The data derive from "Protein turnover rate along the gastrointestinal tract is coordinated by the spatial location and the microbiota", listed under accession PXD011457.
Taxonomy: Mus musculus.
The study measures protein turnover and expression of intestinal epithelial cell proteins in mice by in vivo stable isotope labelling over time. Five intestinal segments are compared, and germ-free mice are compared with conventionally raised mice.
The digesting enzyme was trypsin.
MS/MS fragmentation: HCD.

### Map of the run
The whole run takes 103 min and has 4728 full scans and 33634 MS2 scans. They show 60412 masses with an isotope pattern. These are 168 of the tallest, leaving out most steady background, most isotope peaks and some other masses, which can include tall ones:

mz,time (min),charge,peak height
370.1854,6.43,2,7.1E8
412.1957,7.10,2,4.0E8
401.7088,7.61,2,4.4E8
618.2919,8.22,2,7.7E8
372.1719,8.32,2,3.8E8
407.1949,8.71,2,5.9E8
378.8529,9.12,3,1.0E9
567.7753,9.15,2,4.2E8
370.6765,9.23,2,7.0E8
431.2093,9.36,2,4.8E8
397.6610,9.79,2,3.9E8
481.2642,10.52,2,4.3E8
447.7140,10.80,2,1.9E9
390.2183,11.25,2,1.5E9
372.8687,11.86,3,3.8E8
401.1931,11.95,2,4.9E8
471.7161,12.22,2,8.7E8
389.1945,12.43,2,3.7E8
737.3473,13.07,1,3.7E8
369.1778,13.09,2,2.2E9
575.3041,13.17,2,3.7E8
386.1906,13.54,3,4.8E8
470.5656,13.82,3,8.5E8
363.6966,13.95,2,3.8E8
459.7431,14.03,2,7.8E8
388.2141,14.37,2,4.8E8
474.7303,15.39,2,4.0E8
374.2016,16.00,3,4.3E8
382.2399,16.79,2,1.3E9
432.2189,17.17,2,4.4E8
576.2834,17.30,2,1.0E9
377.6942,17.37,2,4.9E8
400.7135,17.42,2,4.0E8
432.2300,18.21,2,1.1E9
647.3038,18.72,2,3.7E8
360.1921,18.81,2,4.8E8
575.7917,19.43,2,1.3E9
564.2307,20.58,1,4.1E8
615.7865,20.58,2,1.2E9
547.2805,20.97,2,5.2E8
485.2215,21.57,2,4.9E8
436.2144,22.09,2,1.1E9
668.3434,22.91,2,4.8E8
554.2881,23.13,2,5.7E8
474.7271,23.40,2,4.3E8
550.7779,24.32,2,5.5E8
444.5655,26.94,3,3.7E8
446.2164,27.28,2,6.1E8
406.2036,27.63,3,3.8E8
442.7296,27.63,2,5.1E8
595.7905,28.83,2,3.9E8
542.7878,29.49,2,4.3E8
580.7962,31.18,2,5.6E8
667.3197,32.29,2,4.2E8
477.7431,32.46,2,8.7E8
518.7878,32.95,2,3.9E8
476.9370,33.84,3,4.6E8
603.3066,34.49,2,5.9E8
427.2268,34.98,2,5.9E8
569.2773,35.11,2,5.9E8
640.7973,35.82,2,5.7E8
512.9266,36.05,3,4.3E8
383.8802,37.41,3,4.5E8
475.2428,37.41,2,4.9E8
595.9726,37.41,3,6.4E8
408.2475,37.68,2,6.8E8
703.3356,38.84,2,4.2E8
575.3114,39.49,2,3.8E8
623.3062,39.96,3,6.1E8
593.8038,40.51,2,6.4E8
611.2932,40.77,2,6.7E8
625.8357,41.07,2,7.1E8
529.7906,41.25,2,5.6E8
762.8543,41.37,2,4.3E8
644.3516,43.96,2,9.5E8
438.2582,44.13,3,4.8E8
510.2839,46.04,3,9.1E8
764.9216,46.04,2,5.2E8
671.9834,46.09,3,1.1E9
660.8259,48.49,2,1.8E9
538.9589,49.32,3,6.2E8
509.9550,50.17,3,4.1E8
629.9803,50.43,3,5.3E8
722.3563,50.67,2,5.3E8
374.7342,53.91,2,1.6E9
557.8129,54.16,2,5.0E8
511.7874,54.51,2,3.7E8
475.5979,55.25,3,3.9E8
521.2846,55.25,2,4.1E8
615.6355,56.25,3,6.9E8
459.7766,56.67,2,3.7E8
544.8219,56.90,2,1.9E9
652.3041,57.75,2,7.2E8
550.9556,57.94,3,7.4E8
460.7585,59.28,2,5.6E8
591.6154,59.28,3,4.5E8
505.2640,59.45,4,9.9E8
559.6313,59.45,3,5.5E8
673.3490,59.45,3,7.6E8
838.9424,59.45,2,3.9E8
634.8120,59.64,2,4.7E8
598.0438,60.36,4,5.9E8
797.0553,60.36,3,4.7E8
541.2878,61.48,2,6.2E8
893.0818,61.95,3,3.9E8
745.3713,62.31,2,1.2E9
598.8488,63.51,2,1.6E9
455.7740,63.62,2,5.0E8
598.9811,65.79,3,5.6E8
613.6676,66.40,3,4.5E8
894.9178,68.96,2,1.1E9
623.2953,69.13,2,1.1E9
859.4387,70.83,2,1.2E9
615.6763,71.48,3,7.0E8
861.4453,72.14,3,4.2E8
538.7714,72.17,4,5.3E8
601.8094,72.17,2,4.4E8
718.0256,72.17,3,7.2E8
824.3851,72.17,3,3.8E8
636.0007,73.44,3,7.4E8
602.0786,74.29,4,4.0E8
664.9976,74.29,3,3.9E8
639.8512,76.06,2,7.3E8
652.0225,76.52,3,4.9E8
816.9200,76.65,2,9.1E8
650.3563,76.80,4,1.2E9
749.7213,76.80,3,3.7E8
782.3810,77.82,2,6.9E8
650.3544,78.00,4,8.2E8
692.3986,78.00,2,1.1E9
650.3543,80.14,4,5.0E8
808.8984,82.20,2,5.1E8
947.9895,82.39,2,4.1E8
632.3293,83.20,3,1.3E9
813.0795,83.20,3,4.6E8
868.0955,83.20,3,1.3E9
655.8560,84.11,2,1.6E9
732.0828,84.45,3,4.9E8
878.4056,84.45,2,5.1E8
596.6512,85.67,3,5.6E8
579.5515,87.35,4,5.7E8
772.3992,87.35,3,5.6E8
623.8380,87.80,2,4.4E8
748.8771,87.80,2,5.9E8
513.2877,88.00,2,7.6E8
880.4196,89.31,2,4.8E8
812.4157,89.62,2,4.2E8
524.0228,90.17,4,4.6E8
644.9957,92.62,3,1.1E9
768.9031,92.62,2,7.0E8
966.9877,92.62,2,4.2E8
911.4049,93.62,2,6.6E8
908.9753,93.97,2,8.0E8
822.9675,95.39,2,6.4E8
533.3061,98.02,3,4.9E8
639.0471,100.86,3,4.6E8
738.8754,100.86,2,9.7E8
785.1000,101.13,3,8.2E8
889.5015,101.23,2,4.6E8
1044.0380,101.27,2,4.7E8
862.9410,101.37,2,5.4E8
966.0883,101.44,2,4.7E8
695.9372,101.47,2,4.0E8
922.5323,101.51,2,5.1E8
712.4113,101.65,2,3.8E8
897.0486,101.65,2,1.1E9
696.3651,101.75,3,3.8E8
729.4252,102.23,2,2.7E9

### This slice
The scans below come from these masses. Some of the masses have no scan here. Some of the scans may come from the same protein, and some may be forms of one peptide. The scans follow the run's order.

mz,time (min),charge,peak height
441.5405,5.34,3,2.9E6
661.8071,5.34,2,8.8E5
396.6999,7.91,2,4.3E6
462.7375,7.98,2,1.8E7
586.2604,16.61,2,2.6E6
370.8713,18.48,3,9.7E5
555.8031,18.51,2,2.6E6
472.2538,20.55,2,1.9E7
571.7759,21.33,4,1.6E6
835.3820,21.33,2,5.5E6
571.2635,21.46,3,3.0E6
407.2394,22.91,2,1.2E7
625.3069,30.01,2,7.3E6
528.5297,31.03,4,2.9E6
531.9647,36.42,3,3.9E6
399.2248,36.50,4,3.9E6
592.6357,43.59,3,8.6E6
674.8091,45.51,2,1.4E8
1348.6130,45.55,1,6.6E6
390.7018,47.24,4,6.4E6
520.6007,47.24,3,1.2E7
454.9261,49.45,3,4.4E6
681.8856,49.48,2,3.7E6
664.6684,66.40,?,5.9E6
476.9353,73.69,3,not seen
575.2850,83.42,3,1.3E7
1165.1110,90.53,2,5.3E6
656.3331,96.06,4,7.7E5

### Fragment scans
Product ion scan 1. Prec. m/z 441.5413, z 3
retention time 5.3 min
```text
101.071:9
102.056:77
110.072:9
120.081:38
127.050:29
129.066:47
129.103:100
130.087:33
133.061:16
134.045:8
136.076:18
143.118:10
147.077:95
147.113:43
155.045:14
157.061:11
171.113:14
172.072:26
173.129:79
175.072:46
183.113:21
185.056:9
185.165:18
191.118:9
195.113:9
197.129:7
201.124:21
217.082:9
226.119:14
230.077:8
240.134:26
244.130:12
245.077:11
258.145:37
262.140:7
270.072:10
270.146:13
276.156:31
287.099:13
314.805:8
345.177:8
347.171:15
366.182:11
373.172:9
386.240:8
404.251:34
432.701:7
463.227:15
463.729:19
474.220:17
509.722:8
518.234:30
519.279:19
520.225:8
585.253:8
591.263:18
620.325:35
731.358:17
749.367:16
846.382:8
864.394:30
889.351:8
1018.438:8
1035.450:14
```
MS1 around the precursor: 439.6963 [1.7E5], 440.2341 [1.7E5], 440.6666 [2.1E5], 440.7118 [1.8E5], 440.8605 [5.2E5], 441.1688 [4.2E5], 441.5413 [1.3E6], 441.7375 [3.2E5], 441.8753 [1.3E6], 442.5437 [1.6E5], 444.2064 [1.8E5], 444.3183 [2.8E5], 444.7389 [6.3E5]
Identified fragments: y1-H2O = 129.103, a2 = 147.077, internal-SL-CO = 173.129, imm. E = 102.056, b2 = 175.072, y1 = 147.113, y2-H2O = 258.145, y5 = 620.325, y3 = 404.251, y1-NH3 = 130.087, y2 = 276.156, y9²⁺ = 518.234, y7 = 864.394, internal-GN = 172.072, internal-SL = 201.124, internal-SL-H2O = 183.113, y4 = 519.279, y6-H2O = 731.358, internal-ETDK = 474.220, y6 = 749.367, internal-LG = 171.113, b3-H2O = 270.146, internal-GND = 287.099, internal-DK = 244.130, internal-DE = 245.077, y6-H2O²⁺ = 366.182, b2-H2O = 157.061, internal-LG-CO = 143.118, internal-TD = 217.082, internal-DKE = 373.172, y9-NH3 = 1018.438, y7-H2O = 846.382, y9-NH3²⁺ = 509.722, b4 = 345.177, y3-H2O = 386.240, internal-ND = 230.077, y7²⁺ = 432.701
Rank 1: SSLGNDETDKEK (99%)
From: Protein cordon-bleu (Cobl, Q5NBX1)

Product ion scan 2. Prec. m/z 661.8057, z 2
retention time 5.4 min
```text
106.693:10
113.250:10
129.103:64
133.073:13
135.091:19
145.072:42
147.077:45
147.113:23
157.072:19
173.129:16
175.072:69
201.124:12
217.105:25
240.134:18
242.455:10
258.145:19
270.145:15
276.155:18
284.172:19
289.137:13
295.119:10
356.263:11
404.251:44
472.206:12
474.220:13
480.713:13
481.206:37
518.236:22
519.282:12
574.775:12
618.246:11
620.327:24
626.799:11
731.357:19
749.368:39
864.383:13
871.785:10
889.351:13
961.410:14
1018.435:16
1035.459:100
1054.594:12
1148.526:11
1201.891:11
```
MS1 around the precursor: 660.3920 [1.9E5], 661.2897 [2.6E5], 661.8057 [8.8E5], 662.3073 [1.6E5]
The same neutral mass as scan 1, in a different charge state and at about the same time. Shared peaks include scan 1's b2, y1, y2, y3, y4, y5, y6 and y9²⁺.
Identified fragments: y9 = 1035.459, b2 = 175.072, y1-H2O = 129.103, a2 = 147.077, y3 = 404.251, y6 = 749.368, y8-NH3²⁺ = 481.206, y5 = 620.327, y1 = 147.113, y9²⁺ = 518.236, y6-H2O = 731.357, y2-H2O = 258.145, y2 = 276.155, y9-NH3 = 1018.435, internal-SL-CO = 173.129, b3-H2O = 270.145, y8-NH3 = 961.410, y8-H2O²⁺ = 480.713, internal-ETDK = 474.220, y10²⁺ = 574.775, y4 = 519.282, internal-SL = 201.124
Rank 1: SSLGNDETDKEK (99%)
From: Protein cordon-bleu (Cobl, Q5NBX1)

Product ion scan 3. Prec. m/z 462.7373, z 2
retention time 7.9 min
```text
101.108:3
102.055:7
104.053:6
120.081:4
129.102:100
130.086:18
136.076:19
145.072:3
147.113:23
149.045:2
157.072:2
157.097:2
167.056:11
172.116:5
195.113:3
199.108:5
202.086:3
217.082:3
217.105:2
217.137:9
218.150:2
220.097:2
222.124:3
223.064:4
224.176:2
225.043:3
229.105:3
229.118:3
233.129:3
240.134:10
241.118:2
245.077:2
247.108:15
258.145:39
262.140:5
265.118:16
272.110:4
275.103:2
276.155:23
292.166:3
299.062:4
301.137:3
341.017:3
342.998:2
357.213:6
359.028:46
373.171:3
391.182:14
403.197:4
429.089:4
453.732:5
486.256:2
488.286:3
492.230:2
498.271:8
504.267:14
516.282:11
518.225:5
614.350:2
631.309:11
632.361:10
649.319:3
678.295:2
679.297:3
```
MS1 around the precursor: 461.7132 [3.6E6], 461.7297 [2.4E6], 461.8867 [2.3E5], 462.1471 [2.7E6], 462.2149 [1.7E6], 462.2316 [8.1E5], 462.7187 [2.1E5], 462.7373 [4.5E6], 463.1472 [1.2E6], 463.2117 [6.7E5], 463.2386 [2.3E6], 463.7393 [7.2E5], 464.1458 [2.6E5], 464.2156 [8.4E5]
Identified fragments: y1-H2O = 129.102, y2-H2O = 258.145, y1 = 147.113, y2 = 276.155, imm. Y = 136.076, y1-NH3 = 130.086, a2 = 265.118, y3 = 391.182, y4 = 504.267, b4-H2O = 516.282, b5-H2O = 631.309, y5 = 632.361, a1 = 102.055, internal-KID = 357.213, prec-H2O²⁺ = 453.732, b3-H2O = 403.197, internal-DE-CO = 217.082, internal-ID = 229.118, y3-H2O = 373.171, internal-YK = 292.166, imm. K = 101.108, b5 = 649.319, y5-H2O = 614.350, y4-H2O = 486.256, internal-DE = 245.077, b2-H2O = 275.103
Rank 1: EYKIDEK (99%)
From: UV excision repair protein RAD23 homolog B (Rad23b, P54728)

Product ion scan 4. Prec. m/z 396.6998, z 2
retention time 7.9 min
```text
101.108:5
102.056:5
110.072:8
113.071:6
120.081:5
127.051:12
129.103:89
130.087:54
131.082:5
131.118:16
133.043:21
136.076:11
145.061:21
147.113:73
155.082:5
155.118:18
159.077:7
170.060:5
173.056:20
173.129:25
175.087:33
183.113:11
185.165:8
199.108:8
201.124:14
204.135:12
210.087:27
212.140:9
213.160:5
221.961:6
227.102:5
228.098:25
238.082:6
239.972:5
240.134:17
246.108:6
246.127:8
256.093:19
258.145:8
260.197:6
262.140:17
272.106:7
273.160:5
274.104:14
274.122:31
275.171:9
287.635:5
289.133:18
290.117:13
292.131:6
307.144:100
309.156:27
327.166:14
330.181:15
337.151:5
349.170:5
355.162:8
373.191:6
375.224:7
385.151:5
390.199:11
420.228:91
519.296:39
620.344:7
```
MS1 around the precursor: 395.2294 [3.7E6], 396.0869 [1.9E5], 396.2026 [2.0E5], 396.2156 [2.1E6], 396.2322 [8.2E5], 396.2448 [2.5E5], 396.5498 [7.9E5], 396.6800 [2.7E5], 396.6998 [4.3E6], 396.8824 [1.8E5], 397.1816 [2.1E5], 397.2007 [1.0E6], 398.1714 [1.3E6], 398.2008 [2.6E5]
Identified fragments: y2 = 307.144, y3 = 420.228, y1-H2O = 129.103, y1 = 147.113, y1-NH3 = 130.087, y4 = 519.296, internal-LC(cam) = 274.122, internal-TV-CO = 173.129, a2 = 145.061, imm. C(cam) = 133.043, b2 = 173.056, b3-H2O = 256.093, y2-H2O = 289.133, internal-GTV-H2O = 240.134, y6-H2O²⁺ = 330.181, internal-TV = 201.124, b3 = 274.104, y2-NH3 = 290.117, internal-TV-H2O = 183.113, internal-GTV = 258.145, b4-H2O = 355.162, internal-LC(cam)-CO = 246.127, internal-VL-CO = 185.165, y5 = 620.344, internal-GT = 159.077, a3 = 246.108, internal-VLC(cam) = 373.191, internal-GT-CO = 131.082, imm. K = 101.108, internal-VL = 213.160
Rank 1: DGTVLC(cam)K (99%)
From: Transgelin-2 (Tagln2, Q9WVA4) (or a close relative)

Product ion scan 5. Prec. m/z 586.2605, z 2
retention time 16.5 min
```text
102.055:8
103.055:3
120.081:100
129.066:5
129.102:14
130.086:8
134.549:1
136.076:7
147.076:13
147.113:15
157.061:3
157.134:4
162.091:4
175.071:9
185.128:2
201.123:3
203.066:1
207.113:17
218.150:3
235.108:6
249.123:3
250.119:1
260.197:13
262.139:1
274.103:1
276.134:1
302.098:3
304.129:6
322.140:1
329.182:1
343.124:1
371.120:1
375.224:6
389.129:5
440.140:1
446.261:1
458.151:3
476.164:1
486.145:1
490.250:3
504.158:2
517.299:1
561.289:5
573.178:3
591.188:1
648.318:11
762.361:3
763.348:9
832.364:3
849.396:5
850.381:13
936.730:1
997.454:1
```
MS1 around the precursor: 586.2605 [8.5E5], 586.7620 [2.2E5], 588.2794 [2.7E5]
Identified fragments: imm. F = 120.081, internal-SF-CO = 207.113, y1 = 147.113, y1-H2O = 129.102, a2 = 147.076, y2 = 260.197, y8 = 850.381, y6 = 648.318, y7 = 763.348, b2 = 175.071, y1-NH3 = 130.086, b3-H2O = 304.129, internal-SF = 235.108, y3 = 375.224, internal-N(deam)SAD = 389.129, y5 = 561.289, b2-H2O = 157.061, y4 = 490.250, internal-ADD = 302.098, y8-H2O = 832.364, y9 = 997.454, internal-N(deam)SA = 274.103, internal-SN(deam) = 203.066, b3 = 322.140
Rank 1: SSFSN(deam)SADDIK (98%)
From: Chromobox protein homolog 5 (Cbx5, Q61686)

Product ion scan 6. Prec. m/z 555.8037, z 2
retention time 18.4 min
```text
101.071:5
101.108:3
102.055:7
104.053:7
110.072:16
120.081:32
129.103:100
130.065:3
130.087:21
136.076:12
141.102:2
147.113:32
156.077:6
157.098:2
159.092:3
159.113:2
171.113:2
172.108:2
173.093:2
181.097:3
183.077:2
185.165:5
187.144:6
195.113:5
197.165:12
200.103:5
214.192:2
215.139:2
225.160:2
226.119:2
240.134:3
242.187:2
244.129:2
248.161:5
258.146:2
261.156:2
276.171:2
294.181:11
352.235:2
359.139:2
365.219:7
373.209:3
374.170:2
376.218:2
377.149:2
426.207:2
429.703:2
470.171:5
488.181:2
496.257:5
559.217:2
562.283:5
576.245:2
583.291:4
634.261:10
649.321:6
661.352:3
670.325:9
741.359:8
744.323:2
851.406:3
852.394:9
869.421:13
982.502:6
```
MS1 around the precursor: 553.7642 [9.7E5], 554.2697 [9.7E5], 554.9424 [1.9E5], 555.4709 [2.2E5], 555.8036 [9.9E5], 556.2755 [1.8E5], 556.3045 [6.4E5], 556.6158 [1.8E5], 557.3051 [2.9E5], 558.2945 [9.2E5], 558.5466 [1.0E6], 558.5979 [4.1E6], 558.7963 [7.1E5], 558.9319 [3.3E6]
Identified fragments: y1-H2O = 129.103, imm. F = 120.081, y1 = 147.113, y1-NH3 = 130.087, y8 = 869.421, y2 = 294.181, y8-NH3 = 852.394, y6 = 670.325, y7 = 741.359, imm. M = 104.053, y3 = 365.219, y9 = 982.502, internal-QA = 200.103, imm. Q = 101.071, y4 = 496.257, y5 = 583.291, a1 = 101.108, y8-H2O = 851.406, y2-H2O = 276.171, y8-H2O²⁺ = 426.207, b3-H2O = 352.235, internal-ASSM = 377.149, internal-QA-CO = 172.108, internal-QASS = 374.170, b2 = 242.187, b2-NH3 = 225.160, a2 = 214.192
Rank 1: KIQASSMAFK (99%)
From: Transgelin-2 (Tagln2, Q9WVA4)

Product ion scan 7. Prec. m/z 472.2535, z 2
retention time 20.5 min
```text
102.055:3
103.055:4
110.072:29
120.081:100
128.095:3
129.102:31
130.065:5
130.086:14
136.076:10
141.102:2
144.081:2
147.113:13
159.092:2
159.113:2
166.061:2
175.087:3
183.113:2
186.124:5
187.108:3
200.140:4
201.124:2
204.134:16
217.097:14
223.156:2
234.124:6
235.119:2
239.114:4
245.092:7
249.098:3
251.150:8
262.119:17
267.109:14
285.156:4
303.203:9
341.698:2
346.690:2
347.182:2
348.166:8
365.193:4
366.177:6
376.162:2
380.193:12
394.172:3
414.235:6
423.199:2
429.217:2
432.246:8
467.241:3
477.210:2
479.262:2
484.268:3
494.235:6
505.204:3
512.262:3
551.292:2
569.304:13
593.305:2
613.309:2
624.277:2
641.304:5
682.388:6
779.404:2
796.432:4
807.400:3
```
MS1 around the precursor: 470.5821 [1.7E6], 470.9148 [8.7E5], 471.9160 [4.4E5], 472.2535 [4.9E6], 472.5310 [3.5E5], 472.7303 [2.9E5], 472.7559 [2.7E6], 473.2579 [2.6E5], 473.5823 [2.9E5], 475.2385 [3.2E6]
Identified fragments: imm. F = 120.081, y1-H2O = 129.102, imm. H = 110.072, b2 = 262.119, y2 = 204.134, y1-NH3 = 130.086, internal-HE = 267.109, y5 = 569.304, y1 = 147.113, internal-LHE = 380.193, y3 = 303.203, internal-HEV-H2O = 348.166, internal-LH = 251.150, y4 = 432.246, b2-NH3 = 245.092, y6 = 682.388, y4-H2O = 414.235, internal-NLHE = 494.235, a2 = 234.124, internal-HEV = 366.177, b5 = 641.304, y2-H2O = 186.124, internal-NLH = 365.193, y5²⁺ = 285.156, internal-HE-CO = 239.114, y7 = 796.432, internal-HE-H2O = 249.098, imm. E = 102.055, b4 = 512.262, a4 = 484.268, y2-NH3 = 187.108, internal-LHEV = 479.262, internal-HEVG = 423.199, y5-H2O = 551.292, y7-NH3 = 779.404, a5 = 613.309, y6²⁺ = 341.698, b5-NH3 = 624.277, internal-LH-CO = 223.156
Rank 1: FNLHEVGK (99%)
From: Glyoxalase domain-containing protein 5 (Glod5, Q9D8I3)

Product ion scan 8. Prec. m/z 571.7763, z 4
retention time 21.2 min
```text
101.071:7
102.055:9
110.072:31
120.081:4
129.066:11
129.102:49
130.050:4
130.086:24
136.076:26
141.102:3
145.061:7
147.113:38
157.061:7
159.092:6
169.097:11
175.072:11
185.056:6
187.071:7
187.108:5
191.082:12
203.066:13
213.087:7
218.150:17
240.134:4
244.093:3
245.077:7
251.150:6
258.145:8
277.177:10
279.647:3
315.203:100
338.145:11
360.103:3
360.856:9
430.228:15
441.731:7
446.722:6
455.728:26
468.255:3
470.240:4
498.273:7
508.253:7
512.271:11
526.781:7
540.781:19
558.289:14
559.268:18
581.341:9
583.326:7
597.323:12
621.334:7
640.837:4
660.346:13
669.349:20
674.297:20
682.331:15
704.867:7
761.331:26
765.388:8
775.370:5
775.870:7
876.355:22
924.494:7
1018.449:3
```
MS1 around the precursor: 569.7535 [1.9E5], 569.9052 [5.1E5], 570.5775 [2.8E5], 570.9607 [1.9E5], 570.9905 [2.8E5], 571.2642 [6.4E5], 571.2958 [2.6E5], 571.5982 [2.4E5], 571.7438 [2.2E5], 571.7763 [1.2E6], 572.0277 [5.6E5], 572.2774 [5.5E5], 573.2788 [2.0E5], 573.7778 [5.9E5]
Identified fragments: y3 = 315.203, y1-H2O = 129.102, y1 = 147.113, imm. H = 110.072, b8²⁺ = 455.728, y7 = 761.331, y1-NH3 = 130.086, y8 = 876.355, b13²⁺ = 669.349, y6 = 674.297, b10²⁺ = 540.781, y5 = 559.268, y2 = 218.150, y4 = 430.228, b13-H2O²⁺ = 660.346, internal-DS = 203.066, b11²⁺ = 597.323, internal-DS-CO = 175.072, internal-GA = 129.066, b9²⁺ = 512.271, internal-PA = 169.097, internal-AEH = 338.145, imm. E = 102.055, b10³⁺ = 360.856, internal-GLS = 258.145, internal-DP = 213.087, b14²⁺ = 704.867, internal-SG = 145.061, internal-AD = 187.071, internal-DE = 245.077, internal-GA-CO = 101.071, b8-H2O²⁺ = 446.722, internal-DS-H2O = 185.056, internal-HL = 251.150, b12²⁺ = 640.837, internal-GLS-H2O = 240.134, internal-GAD = 244.093, internal-DED = 360.103, internal-PA-CO = 141.102
Rank 1: RSNSKAEHLGLSGADSDEDPAK (99%)
From: Protein cordon-bleu (Cobl, Q5NBX1)

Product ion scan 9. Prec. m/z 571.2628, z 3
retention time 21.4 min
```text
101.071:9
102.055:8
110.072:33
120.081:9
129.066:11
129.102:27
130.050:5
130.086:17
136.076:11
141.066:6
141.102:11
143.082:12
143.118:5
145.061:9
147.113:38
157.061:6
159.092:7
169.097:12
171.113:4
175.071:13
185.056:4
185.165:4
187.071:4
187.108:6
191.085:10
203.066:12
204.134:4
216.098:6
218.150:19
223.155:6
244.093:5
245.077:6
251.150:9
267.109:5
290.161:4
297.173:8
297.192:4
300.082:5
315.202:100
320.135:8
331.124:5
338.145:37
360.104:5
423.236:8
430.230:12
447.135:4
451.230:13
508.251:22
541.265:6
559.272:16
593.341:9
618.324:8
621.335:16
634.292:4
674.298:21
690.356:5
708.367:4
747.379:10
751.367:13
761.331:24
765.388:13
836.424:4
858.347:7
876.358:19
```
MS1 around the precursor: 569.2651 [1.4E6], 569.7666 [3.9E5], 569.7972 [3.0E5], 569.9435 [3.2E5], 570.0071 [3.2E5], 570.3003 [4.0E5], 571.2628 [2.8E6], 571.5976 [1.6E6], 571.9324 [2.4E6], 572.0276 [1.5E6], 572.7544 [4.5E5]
Relative to scan 8, the neutral mass is about 572.31 Da lighter. The peaks in common include that scan's y1, y2, y3, y4, y5, y6, y7 and y8.
Identified fragments: y3 = 315.202, y1 = 147.113, b3 = 338.145, imm. H = 110.072, y1-H2O = 129.102, y7 = 761.331, b5 = 508.251, y6 = 674.298, y8 = 876.358, y2 = 218.150, y1-NH3 = 130.086, y5 = 559.272, b6 = 621.335, b8 = 765.388, b4 = 451.230, internal-DS-CO = 175.071, internal-DS = 203.066, y4 = 430.230, internal-PA = 169.097, internal-GA = 129.066, internal-PA-CO = 141.102, b8-H2O = 747.379, internal-GA-CO = 101.071, internal-HL = 251.150, a6 = 593.341, internal-SG = 145.061, b3-H2O = 320.135, a4 = 423.236, imm. E = 102.055, y8-H2O = 858.347, y5-H2O = 541.265, internal-DE = 245.077, internal-SGA = 216.098, internal-HL-CO = 223.155, internal-LG-CO = 143.118, b7-H2O = 690.356, internal-SGAD = 331.124, internal-DED = 360.104, internal-EH = 267.109, internal-GAD = 244.093, y3-H2O = 297.192, b7 = 708.367, internal-DS-H2O = 185.056, internal-LG = 171.113, b9 = 836.424, internal-AD = 187.071, internal-DSDE = 447.135
Rank 1: AEHLGLSGADSDEDPAK (99%)
From: Protein cordon-bleu (Cobl, Q5NBX1)

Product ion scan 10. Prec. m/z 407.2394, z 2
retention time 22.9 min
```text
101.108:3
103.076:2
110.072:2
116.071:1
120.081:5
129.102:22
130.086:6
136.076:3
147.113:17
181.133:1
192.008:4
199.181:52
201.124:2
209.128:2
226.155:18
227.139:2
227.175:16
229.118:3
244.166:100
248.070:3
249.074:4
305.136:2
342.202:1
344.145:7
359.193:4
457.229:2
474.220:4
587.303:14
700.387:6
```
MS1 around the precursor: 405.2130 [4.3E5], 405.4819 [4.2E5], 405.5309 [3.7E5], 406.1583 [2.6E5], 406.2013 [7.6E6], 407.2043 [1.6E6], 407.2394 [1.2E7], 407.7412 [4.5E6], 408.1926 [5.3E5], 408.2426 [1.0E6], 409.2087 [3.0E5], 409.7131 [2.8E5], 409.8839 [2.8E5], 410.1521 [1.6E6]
Identified fragments: y2 = 244.166, a2 = 199.181, y1-H2O = 129.102, y2-H2O = 226.155, y1 = 147.113, b2 = 227.175, y5 = 587.303, internal-IDD = 344.145, y1-NH3 = 130.086, y6 = 700.387, y4 = 474.220, y3 = 359.193, imm. K = 101.108, internal-ID = 229.118, internal-ID-CO = 201.124, y2-NH3 = 227.139, internal-LIDD = 457.229, internal-LID = 342.202
Rank 1: LLIDDPK (99%)
From: Protein cordon-bleu (Cobl, Q5NBX1)

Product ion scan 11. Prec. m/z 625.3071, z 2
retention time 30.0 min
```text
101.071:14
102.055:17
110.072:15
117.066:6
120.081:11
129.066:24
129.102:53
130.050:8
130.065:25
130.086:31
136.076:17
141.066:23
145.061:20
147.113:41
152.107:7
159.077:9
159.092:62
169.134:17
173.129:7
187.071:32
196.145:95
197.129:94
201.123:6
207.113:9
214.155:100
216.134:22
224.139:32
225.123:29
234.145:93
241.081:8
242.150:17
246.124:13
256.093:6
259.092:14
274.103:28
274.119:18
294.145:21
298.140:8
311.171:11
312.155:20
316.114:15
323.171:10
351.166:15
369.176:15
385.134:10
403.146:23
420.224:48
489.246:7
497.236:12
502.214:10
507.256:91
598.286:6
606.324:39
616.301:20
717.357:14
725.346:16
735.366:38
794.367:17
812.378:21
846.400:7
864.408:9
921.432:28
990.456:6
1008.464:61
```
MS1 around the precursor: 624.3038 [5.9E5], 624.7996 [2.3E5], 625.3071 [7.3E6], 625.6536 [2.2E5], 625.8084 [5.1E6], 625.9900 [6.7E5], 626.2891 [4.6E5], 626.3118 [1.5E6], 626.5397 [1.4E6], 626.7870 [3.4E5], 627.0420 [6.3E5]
Identified fragments: a2 = 214.155, y2 = 234.145, y4 = 507.256, imm. W = 159.092, y9 = 1008.464, y1-H2O = 129.102, y3 = 420.224, y1 = 147.113, y5 = 606.324, y6 = 735.366, b2-H2O = 224.139, internal-GE = 187.071, y1-NH3 = 130.086, b2-NH3 = 225.123, internal-SGE = 274.103, y8 = 921.432, internal-SGEE = 403.146, y2-H2O = 216.134, b8-H2O = 812.378, prec-H2O²⁺ = 616.301, b3-NH3 = 312.155, internal-SG = 145.061, internal-SW = 274.119, imm. E = 102.055, b2 = 242.150, b7-H2O = 725.346, b4-NH3 = 369.176, internal-GEE = 316.114, internal-EE = 259.092, a1 = 101.071, y6-H2O = 717.357, internal-SW-CO = 246.124, b5-H2O = 497.236, b3-H2O = 311.171, y7 = 864.408, internal-GE-CO = 159.077, internal-EE-H2O = 241.081, y4-H2O = 489.246, y7-H2O = 846.400, internal-LS-CO = 173.129, internal-LS = 201.123, y9-H2O = 990.456, internal-SGE-H2O = 256.093, internal-SG-CO = 117.066
Rank 1: QLSGEEVSWSK (99%)
From: E3 ubiquitin-protein ligase HECTD3 (Hectd3, Q3U487)

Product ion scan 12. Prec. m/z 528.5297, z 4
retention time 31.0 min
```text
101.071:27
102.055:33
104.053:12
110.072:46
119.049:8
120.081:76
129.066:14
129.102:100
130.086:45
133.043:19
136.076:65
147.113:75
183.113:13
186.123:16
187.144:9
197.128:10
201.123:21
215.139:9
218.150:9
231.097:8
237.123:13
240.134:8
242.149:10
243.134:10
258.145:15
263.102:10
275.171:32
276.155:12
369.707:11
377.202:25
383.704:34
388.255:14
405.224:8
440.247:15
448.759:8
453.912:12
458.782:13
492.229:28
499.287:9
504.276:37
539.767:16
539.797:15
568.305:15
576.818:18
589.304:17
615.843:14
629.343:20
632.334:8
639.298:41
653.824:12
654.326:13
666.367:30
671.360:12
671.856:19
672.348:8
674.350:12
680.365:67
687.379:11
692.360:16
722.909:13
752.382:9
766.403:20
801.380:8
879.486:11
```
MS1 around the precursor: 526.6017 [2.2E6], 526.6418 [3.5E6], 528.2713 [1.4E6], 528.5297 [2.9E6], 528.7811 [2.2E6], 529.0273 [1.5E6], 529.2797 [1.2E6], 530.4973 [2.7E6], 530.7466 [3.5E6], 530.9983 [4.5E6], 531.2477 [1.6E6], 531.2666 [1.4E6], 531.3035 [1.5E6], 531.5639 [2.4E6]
Identified fragments: y1-H2O = 129.102, imm. F = 120.081, y1 = 147.113, b11²⁺ = 680.365, imm. H = 110.072, y1-NH3 = 130.086, y5 = 639.298, imm. E = 102.055, y4 = 492.229, a1 = 101.071, y3 = 377.202, b11-NH3²⁺ = 671.856, y2-H2O = 258.145, b10²⁺ = 615.843, b7²⁺ = 458.782, y2 = 276.155, b11-H2O²⁺ = 671.360, b11³⁺ = 453.912, b2 = 242.149, internal-EI = 243.134, internal-FD = 263.102, internal-EI-CO = 215.139, y6 = 752.382, internal-TE = 231.097
Rank 1: QLRKPRHQEGEIFDTEK (99%)
From: Large ribosomal subunit protein eL6 (Rpl6, P47911)

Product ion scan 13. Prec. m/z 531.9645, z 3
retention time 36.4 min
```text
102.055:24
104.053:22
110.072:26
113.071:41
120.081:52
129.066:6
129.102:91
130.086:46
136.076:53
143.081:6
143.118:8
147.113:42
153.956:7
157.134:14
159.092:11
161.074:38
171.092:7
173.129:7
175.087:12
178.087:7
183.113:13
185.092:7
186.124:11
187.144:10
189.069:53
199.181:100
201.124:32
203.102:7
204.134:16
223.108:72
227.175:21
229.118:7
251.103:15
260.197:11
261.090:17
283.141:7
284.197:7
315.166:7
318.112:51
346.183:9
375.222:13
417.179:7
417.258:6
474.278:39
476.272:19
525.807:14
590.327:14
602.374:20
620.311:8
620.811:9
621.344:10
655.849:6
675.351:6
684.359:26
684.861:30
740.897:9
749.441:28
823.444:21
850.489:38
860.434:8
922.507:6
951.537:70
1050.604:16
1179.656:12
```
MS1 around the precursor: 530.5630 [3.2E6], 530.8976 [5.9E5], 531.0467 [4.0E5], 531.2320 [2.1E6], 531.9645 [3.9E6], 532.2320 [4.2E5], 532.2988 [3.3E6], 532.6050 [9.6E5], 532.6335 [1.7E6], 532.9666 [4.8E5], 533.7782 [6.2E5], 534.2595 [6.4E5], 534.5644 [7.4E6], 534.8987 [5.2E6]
Identified fragments: a2 = 199.181, y1-H2O = 129.102, y8 = 951.537, internal-GM = 189.069, imm. F = 120.081, internal-GME = 318.112, y1-NH3 = 130.086, y1 = 147.113, y4 = 474.278, internal-GM-CO = 161.074, y7 = 850.489, internal-VT = 201.124, y12²⁺ isotope = 684.861, y6 = 749.441, y12²⁺ = 684.359, imm. E = 102.055, imm. M = 104.053, b2 = 227.175, y5 = 602.374, y8²⁺ = 476.272, internal-ME = 261.090, y9 = 1050.604, y10²⁺ = 590.327, y9²⁺ = 525.807, y6²⁺ = 375.222, internal-VT-H2O = 183.113, y10 = 1179.656, internal-KG = 186.124, y13²⁺ = 740.897, internal-TT = 203.102, b3 = 284.197, internal-VT-CO = 173.129, internal-TT-H2O = 185.092, internal-GMEV = 417.179, internal-EV = 229.118, y3 = 417.258, y11²⁺ = 655.849, y12-H2O²⁺ = 675.351
Rank 1: ILGMEVTTFKGNRK (99%)
From: Glyoxalase domain-containing protein 5 (Glod5, Q9D8I3)

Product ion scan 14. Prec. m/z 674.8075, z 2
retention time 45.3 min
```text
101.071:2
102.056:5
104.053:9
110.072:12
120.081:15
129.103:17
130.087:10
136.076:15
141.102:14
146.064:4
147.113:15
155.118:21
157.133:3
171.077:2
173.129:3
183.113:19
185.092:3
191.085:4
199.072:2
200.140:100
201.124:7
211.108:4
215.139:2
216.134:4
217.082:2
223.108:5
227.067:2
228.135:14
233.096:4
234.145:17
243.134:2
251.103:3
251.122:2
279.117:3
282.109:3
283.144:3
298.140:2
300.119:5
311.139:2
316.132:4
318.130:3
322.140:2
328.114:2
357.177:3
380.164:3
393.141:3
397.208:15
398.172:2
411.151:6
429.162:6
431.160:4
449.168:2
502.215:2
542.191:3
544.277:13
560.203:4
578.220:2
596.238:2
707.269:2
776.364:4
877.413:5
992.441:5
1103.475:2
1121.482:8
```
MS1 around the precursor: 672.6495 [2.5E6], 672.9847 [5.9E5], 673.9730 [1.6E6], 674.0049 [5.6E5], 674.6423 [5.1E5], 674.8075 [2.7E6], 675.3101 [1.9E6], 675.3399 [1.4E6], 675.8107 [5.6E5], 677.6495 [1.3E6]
Identified fragments: a2 = 200.140, y2 = 234.145, y1-H2O = 129.103, imm. Y = 136.076, imm. F = 120.081, y3 = 397.208, y1 = 147.113, b2 = 228.135, y4 = 544.277, y1-NH3 = 130.087, imm. M = 104.053, y9 = 1121.482, internal-DTT-H2O = 300.119, y7 = 877.413, internal-YS-CO = 223.108, y8 = 992.441, imm. E = 102.056, b2-NH3 = 211.108, y2-H2O = 216.134, internal-TM = 233.096, y6 = 776.364, internal-YS = 251.103, internal-MF = 279.117, internal-DTT = 318.130, b3 = 357.177, internal-FY-CO = 283.144, internal-TMF = 380.164, y9-H2O = 1103.475, internal-DT = 217.082, internal-IE = 243.134, internal-MF-CO = 251.122, internal-IE-CO = 215.139, internal-FYS = 398.172, internal-FY = 311.139, internal-DTTM = 449.168, internal-DT-H2O = 199.072
Rank 1: NIEDTTMFYSK (99%)
From: Glyoxalase domain-containing protein 5 (Glod5, Q9D8I3)

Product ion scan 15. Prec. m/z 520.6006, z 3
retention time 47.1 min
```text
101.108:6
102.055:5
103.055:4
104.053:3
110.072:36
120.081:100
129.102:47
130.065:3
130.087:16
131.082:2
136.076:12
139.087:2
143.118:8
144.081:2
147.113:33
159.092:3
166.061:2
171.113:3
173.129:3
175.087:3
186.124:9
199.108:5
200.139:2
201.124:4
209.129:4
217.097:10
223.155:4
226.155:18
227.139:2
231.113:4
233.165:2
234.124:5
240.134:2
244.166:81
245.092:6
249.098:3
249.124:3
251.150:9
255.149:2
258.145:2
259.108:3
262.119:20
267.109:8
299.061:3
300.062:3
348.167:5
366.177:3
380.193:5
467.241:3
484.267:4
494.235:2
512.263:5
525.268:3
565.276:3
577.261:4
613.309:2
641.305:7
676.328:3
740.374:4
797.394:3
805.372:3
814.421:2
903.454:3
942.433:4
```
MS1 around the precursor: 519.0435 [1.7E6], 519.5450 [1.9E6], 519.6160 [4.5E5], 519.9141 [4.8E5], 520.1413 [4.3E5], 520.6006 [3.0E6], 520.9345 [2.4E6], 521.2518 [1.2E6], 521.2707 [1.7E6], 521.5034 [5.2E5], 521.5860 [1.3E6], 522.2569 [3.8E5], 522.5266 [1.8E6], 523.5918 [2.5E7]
Compared with scan 7, this peptide measures about 616.29 Da heavier. The peaks in common include scan 7's b2, b4, b5 and y1.
Identified fragments: imm. F = 120.081, y2 = 244.166, y1-H2O = 129.102, imm. H = 110.072, y1 = 147.113, b2 = 262.119, y2-H2O = 226.155, y1-NH3 = 130.087, internal-LH = 251.150, internal-GK = 186.124, internal-HE = 267.109, b5 = 641.305, b2-NH3 = 245.092, imm. K = 101.108, a2 = 234.124, internal-LHE = 380.193, imm. E = 102.055, internal-HEV-H2O = 348.167, b4 = 512.263, a4 = 484.267, b6 = 740.374, internal-LH-CO = 223.155, internal-HEV = 366.177, b7 = 797.394, internal-HE-H2O = 249.098, internal-KE-H2O = 240.134, internal-KE = 258.145, internal-NLHE = 494.235, a5 = 613.309, y2-NH3 = 227.139
Rank 1: FNLHEVGKEFDPK (99%)
From: Glyoxalase domain-containing protein 5 (Glod5, Q9D8I3)

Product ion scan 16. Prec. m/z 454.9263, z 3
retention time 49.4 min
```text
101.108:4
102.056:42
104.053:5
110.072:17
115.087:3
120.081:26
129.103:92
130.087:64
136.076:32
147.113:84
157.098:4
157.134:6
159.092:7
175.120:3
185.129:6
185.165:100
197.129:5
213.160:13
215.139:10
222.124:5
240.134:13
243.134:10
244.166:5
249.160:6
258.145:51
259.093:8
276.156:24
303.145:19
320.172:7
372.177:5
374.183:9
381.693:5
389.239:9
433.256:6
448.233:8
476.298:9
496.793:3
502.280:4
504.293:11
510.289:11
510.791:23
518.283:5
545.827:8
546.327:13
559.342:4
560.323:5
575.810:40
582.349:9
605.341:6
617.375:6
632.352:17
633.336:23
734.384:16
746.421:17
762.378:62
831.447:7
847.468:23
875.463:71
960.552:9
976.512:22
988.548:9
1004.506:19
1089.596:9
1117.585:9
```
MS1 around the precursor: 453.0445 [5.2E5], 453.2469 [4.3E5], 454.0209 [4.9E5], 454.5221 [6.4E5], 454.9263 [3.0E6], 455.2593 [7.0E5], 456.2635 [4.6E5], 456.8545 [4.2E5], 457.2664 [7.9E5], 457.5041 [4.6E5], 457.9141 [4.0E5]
Identified fragments: a2 = 185.165, y1-H2O = 129.103, y1 = 147.113, y1-NH3 = 130.087, y2-H2O = 258.145, imm. E = 102.056, y9²⁺ = 575.810, imm. Y = 136.076, y2 = 276.156, y10²⁺ = 632.352, b2 = 213.160, internal-IYRA = 504.293, y3 = 389.239, y7 = 831.447, internal-IYR = 433.256, y4 = 518.283, internal-LEE = 372.177, imm. K = 101.108
Rank 1: VIYRALEELEK (99%)
From: Component of Sp100-rs (Csprs, Q99388) (or a close relative)

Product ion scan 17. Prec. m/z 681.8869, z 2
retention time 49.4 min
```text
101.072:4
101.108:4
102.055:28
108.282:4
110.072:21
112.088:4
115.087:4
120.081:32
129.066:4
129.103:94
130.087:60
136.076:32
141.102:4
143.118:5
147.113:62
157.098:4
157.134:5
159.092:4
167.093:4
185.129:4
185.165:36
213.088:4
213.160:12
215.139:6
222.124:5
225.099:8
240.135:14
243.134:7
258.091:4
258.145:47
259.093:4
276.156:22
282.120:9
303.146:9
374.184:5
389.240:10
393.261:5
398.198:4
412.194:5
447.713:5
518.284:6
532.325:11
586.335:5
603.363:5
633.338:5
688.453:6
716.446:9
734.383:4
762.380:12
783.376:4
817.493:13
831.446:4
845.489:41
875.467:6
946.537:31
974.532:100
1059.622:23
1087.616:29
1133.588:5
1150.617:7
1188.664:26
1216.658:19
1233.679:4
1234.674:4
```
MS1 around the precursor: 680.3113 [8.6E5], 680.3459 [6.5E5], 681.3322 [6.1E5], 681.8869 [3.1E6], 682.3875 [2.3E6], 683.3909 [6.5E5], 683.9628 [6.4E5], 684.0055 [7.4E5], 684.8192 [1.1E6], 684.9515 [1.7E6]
The same neutral mass as scan 16, at another charge and at about the same time. Shared peaks include scan 16's b2, y1, y2, y3, y4 and y7.
Identified fragments: b8 = 974.532, y1-H2O = 129.103, y1 = 147.113, y1-NH3 = 130.087, y2-H2O = 258.145, b7 = 845.489, a2 = 185.165, imm. Y = 136.076, a8 = 946.537, b9 = 1087.616, imm. E = 102.055, a10 = 1188.664, a9 = 1059.622, y2 = 276.156, b10 = 1216.658, a7 = 817.493, b2 = 213.160, b4 = 532.325, y3 = 389.240, b6 = 716.446, y9 = 1150.617, internal-LE = 243.134, internal-LE-CO = 215.139, a6 = 688.453, y4 = 518.284, b5-NH3 = 586.335, internal-AL-CO = 157.134, b5 = 603.363, y9-NH3 = 1133.588, y7 = 831.446, internal-EE = 259.093, imm. K = 101.108, imm. R-NH3 = 112.088, internal-AL = 185.129
Rank 1: VIYRALEELEK (99%)
From: Component of Sp100-rs (Csprs, Q99388) (or a close relative)

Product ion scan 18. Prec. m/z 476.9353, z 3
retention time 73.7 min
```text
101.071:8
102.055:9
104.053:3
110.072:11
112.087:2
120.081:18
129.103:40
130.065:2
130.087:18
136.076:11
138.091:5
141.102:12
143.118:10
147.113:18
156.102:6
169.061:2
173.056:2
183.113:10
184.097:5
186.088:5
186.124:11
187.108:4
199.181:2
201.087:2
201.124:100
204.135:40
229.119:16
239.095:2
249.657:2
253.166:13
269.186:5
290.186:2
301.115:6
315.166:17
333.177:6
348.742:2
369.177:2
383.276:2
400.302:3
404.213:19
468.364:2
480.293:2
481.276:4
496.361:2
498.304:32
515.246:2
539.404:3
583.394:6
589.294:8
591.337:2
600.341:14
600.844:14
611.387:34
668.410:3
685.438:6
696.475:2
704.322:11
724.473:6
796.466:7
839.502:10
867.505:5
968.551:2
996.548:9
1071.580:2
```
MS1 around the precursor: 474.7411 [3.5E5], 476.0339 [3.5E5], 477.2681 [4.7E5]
Identified fragments: a2 = 201.124, y2 = 204.135, y1-H2O = 129.103, b5 = 611.387, b4 = 498.304, y4 = 404.213, y1 = 147.113, y1-NH3 = 130.087, y3-H2O = 315.166, b2 = 229.119, y11²⁺ isotope = 600.844, y11²⁺ = 600.341, y2-H2O = 186.124, y7 = 704.322, b7 = 839.502, imm. E = 102.055, y6 = 589.294, imm. Q = 101.071, y3 = 333.177, a5 = 583.394, b6 = 724.473, internal-DGQ = 301.115, internal-GQ = 186.088, y2-NH3 = 187.108, b4-NH3 = 481.276, internal-LLR = 383.276, a6 = 696.475, internal-LLRL = 496.361, internal-AE = 201.087, y5-NH3 = 515.246, imm. R-NH3 = 112.087, internal-DG = 173.056, y11-H2O²⁺ = 591.337, b4-H2O = 480.293, b4²⁺ = 249.657
Rank 1: DLLRLLDGQAEGK at M+1 (99%)
From: Sterile alpha motif domain-containing protein 9-like (Samd9l, Q69Z37)

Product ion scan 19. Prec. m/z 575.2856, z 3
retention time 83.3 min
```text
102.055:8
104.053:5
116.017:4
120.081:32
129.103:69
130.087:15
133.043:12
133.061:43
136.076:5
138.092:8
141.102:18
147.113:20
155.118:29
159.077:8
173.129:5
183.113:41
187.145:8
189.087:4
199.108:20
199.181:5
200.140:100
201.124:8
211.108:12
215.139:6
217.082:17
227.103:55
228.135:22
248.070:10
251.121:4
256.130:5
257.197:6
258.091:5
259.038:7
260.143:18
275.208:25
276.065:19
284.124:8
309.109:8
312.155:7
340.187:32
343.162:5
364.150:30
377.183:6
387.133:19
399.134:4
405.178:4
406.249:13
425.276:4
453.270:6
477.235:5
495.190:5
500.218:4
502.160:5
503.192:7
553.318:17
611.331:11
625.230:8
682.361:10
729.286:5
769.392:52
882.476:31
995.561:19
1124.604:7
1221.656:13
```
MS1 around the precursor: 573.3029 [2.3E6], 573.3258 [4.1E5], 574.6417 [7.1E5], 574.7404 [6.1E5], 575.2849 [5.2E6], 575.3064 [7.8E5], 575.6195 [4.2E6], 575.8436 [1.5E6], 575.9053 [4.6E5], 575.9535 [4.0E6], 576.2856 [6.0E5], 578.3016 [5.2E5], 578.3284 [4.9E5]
Identified fragments: a2 = 200.140, y1-H2O = 129.103, internal-PE = 227.103, y6 = 769.392, internal-IS-H2O = 183.113, internal-PEL = 340.187, imm. F = 120.081, y7 = 882.476, internal-SEF = 364.150, y2 = 275.208, b2 = 228.135, internal-PE-CO = 199.108, y1 = 147.113, internal-DC(cam) = 276.065, internal-C(cam)PE = 387.133, y8 = 995.561, internal-MK = 260.143, y4 = 553.318, internal-SE = 217.082, y1-NH3 = 130.087, y10 = 1221.656, y3 = 406.249, b2-NH3 = 211.108, imm. C(cam) = 133.043, y10²⁺ = 611.331, y5 = 682.361, internal-DC(cam)-CO = 248.070, imm. E = 102.055, internal-IS = 201.124, b4 = 503.192, y9 = 1124.604, internal-PELI = 453.270, y2-H2O = 257.197, b6 = 729.286, internal-SEFM = 495.190, internal-DC(cam)PE = 502.160, b3 = 343.162, imm. M = 104.053, internal-C(cam)P = 258.091, internal-IS-CO = 173.129, internal-ISEF = 477.235, internal-C(cam)PEL = 500.218, internal-SE-CO = 189.087
Rank 1: NLDC(cam)PELISEFMKK (99%)
From: Chromobox protein homolog 5 (Cbx5, Q61686)

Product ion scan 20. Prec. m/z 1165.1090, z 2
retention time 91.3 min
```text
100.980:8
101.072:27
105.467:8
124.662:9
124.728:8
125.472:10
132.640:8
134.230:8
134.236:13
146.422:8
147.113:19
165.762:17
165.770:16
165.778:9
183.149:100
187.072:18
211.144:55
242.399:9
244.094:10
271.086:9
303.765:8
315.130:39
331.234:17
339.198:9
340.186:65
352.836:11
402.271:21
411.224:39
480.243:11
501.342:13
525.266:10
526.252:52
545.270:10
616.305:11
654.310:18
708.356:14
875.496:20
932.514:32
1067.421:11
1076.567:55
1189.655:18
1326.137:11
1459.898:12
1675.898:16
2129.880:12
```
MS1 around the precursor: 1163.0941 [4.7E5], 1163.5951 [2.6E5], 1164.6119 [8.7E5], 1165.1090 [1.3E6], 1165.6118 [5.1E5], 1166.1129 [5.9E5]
Identified fragments: no assignments
Rank 1: not identified

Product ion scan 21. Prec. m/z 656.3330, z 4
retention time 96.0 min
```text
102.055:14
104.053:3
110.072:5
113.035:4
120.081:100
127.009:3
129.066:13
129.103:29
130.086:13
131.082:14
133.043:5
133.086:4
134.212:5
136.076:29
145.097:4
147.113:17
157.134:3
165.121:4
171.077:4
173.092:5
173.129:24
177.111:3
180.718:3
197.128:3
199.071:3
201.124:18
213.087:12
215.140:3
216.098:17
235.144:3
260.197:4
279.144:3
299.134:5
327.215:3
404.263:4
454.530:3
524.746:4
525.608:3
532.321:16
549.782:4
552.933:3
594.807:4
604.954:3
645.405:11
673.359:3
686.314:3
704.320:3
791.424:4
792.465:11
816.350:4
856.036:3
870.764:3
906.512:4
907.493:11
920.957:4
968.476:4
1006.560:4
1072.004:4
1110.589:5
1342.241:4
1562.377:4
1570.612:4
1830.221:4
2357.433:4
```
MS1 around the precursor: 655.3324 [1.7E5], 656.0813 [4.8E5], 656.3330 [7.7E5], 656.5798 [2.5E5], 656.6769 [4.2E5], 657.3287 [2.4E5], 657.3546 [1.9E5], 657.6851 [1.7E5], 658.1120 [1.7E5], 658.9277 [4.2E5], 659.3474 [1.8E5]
Identified fragments: imm. F = 120.081, imm. Y = 136.076, y1-H2O = 129.103, y1 = 147.113, b2 = 216.098, y4 = 532.321, imm. E = 102.055, y1-NH3 = 130.086, y5 = 645.405, b3-H2O = 299.134, imm. C(cam) = 133.043, internal-TA = 173.092, internal-TA-CO = 145.097, y7 = 906.512, y3 = 404.263, b2-NH3 = 199.071, internal-AVR = 327.215
Rank 1: TNTAVRPYC(cam)FIEFDNFIQRTK at M+2 (90%)
From: Vesicle-trafficking protein SEC22a (Sec22a, Q8BH47)

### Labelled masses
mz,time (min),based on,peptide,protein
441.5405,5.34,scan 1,SSLGNDETDKEK,Cobl
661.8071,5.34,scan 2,SSLGNDETDKEK,Cobl
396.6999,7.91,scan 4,DGTVLC(cam)K,Tagln2 (or a close relative)
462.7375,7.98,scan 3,EYKIDEK,Rad23b
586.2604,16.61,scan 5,SSFSN(deam)SADDIK,Cbx5
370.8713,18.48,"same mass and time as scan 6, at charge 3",KIQASSMAFK,Tagln2
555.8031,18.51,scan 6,KIQASSMAFK,Tagln2
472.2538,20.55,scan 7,FNLHEVGK,Glod5
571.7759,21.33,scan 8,RSNSKAEHLGLSGADSDEDPAK,Cobl
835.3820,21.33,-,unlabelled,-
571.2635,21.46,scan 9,AEHLGLSGADSDEDPAK,Cobl
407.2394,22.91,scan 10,LLIDDPK,Cobl
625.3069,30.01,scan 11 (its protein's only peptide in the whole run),QLSGEEVSWSK,Hectd3 (rests on one peptide)
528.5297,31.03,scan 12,QLRKPRHQEGEIFDTEK,Rpl6
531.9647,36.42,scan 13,ILGMEVTTFKGNRK,Glod5
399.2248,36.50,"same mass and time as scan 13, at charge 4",ILGMEVTTFKGNRK,Glod5
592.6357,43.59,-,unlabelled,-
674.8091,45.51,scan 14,NIEDTTMFYSK,Glod5
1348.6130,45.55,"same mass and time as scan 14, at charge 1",NIEDTTMFYSK,Glod5
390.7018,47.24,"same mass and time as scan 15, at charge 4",FNLHEVGKEFDPK,Glod5
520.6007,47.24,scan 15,FNLHEVGKEFDPK,Glod5
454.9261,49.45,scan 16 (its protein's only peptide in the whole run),VIYRALEELEK,Csprs (or a close relative) (rests on one peptide)
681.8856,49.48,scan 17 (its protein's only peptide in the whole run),VIYRALEELEK,Csprs (or a close relative) (rests on one peptide)
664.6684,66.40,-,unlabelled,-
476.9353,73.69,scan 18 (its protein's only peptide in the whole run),DLLRLLDGQAEGK at M+1,Samd9l (rests on one peptide)
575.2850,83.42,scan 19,NLDC(cam)PELISEFMKK,Cbx5
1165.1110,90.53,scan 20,unlabelled,-
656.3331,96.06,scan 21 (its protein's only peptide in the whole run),TNTAVRPYC(cam)FIEFDNFIQRTK at M+2,Sec22a (rests on one peptide)

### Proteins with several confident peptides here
- Scans 1, 2, 8, 9 and 10: 4 peptides of Protein cordon-bleu (Cobl, Q5NBX1). These scans cover residues 234-245, 257-278 and 713-719 of its 1337 residues.
- Scans 4 and 6: 2 peptides of Transgelin-2 (Tagln2, Q9WVA4). These scans cover residues 58-64 and 79-88 of its 199 residues. 1 of the peptides could also come from a close relative.
- Scans 5 and 19: 2 peptides of Chromobox protein homolog 5 (Cbx5, Q61686). These scans cover residues 56-69 and 92-102 of its 191 residues.
- Scans 7, 13, 14 and 15: 4 peptides of Glyoxalase domain-containing protein 5 (Glod5, Q9D8I3). These scans cover residues 35-59 and 68-80 of its 148 residues.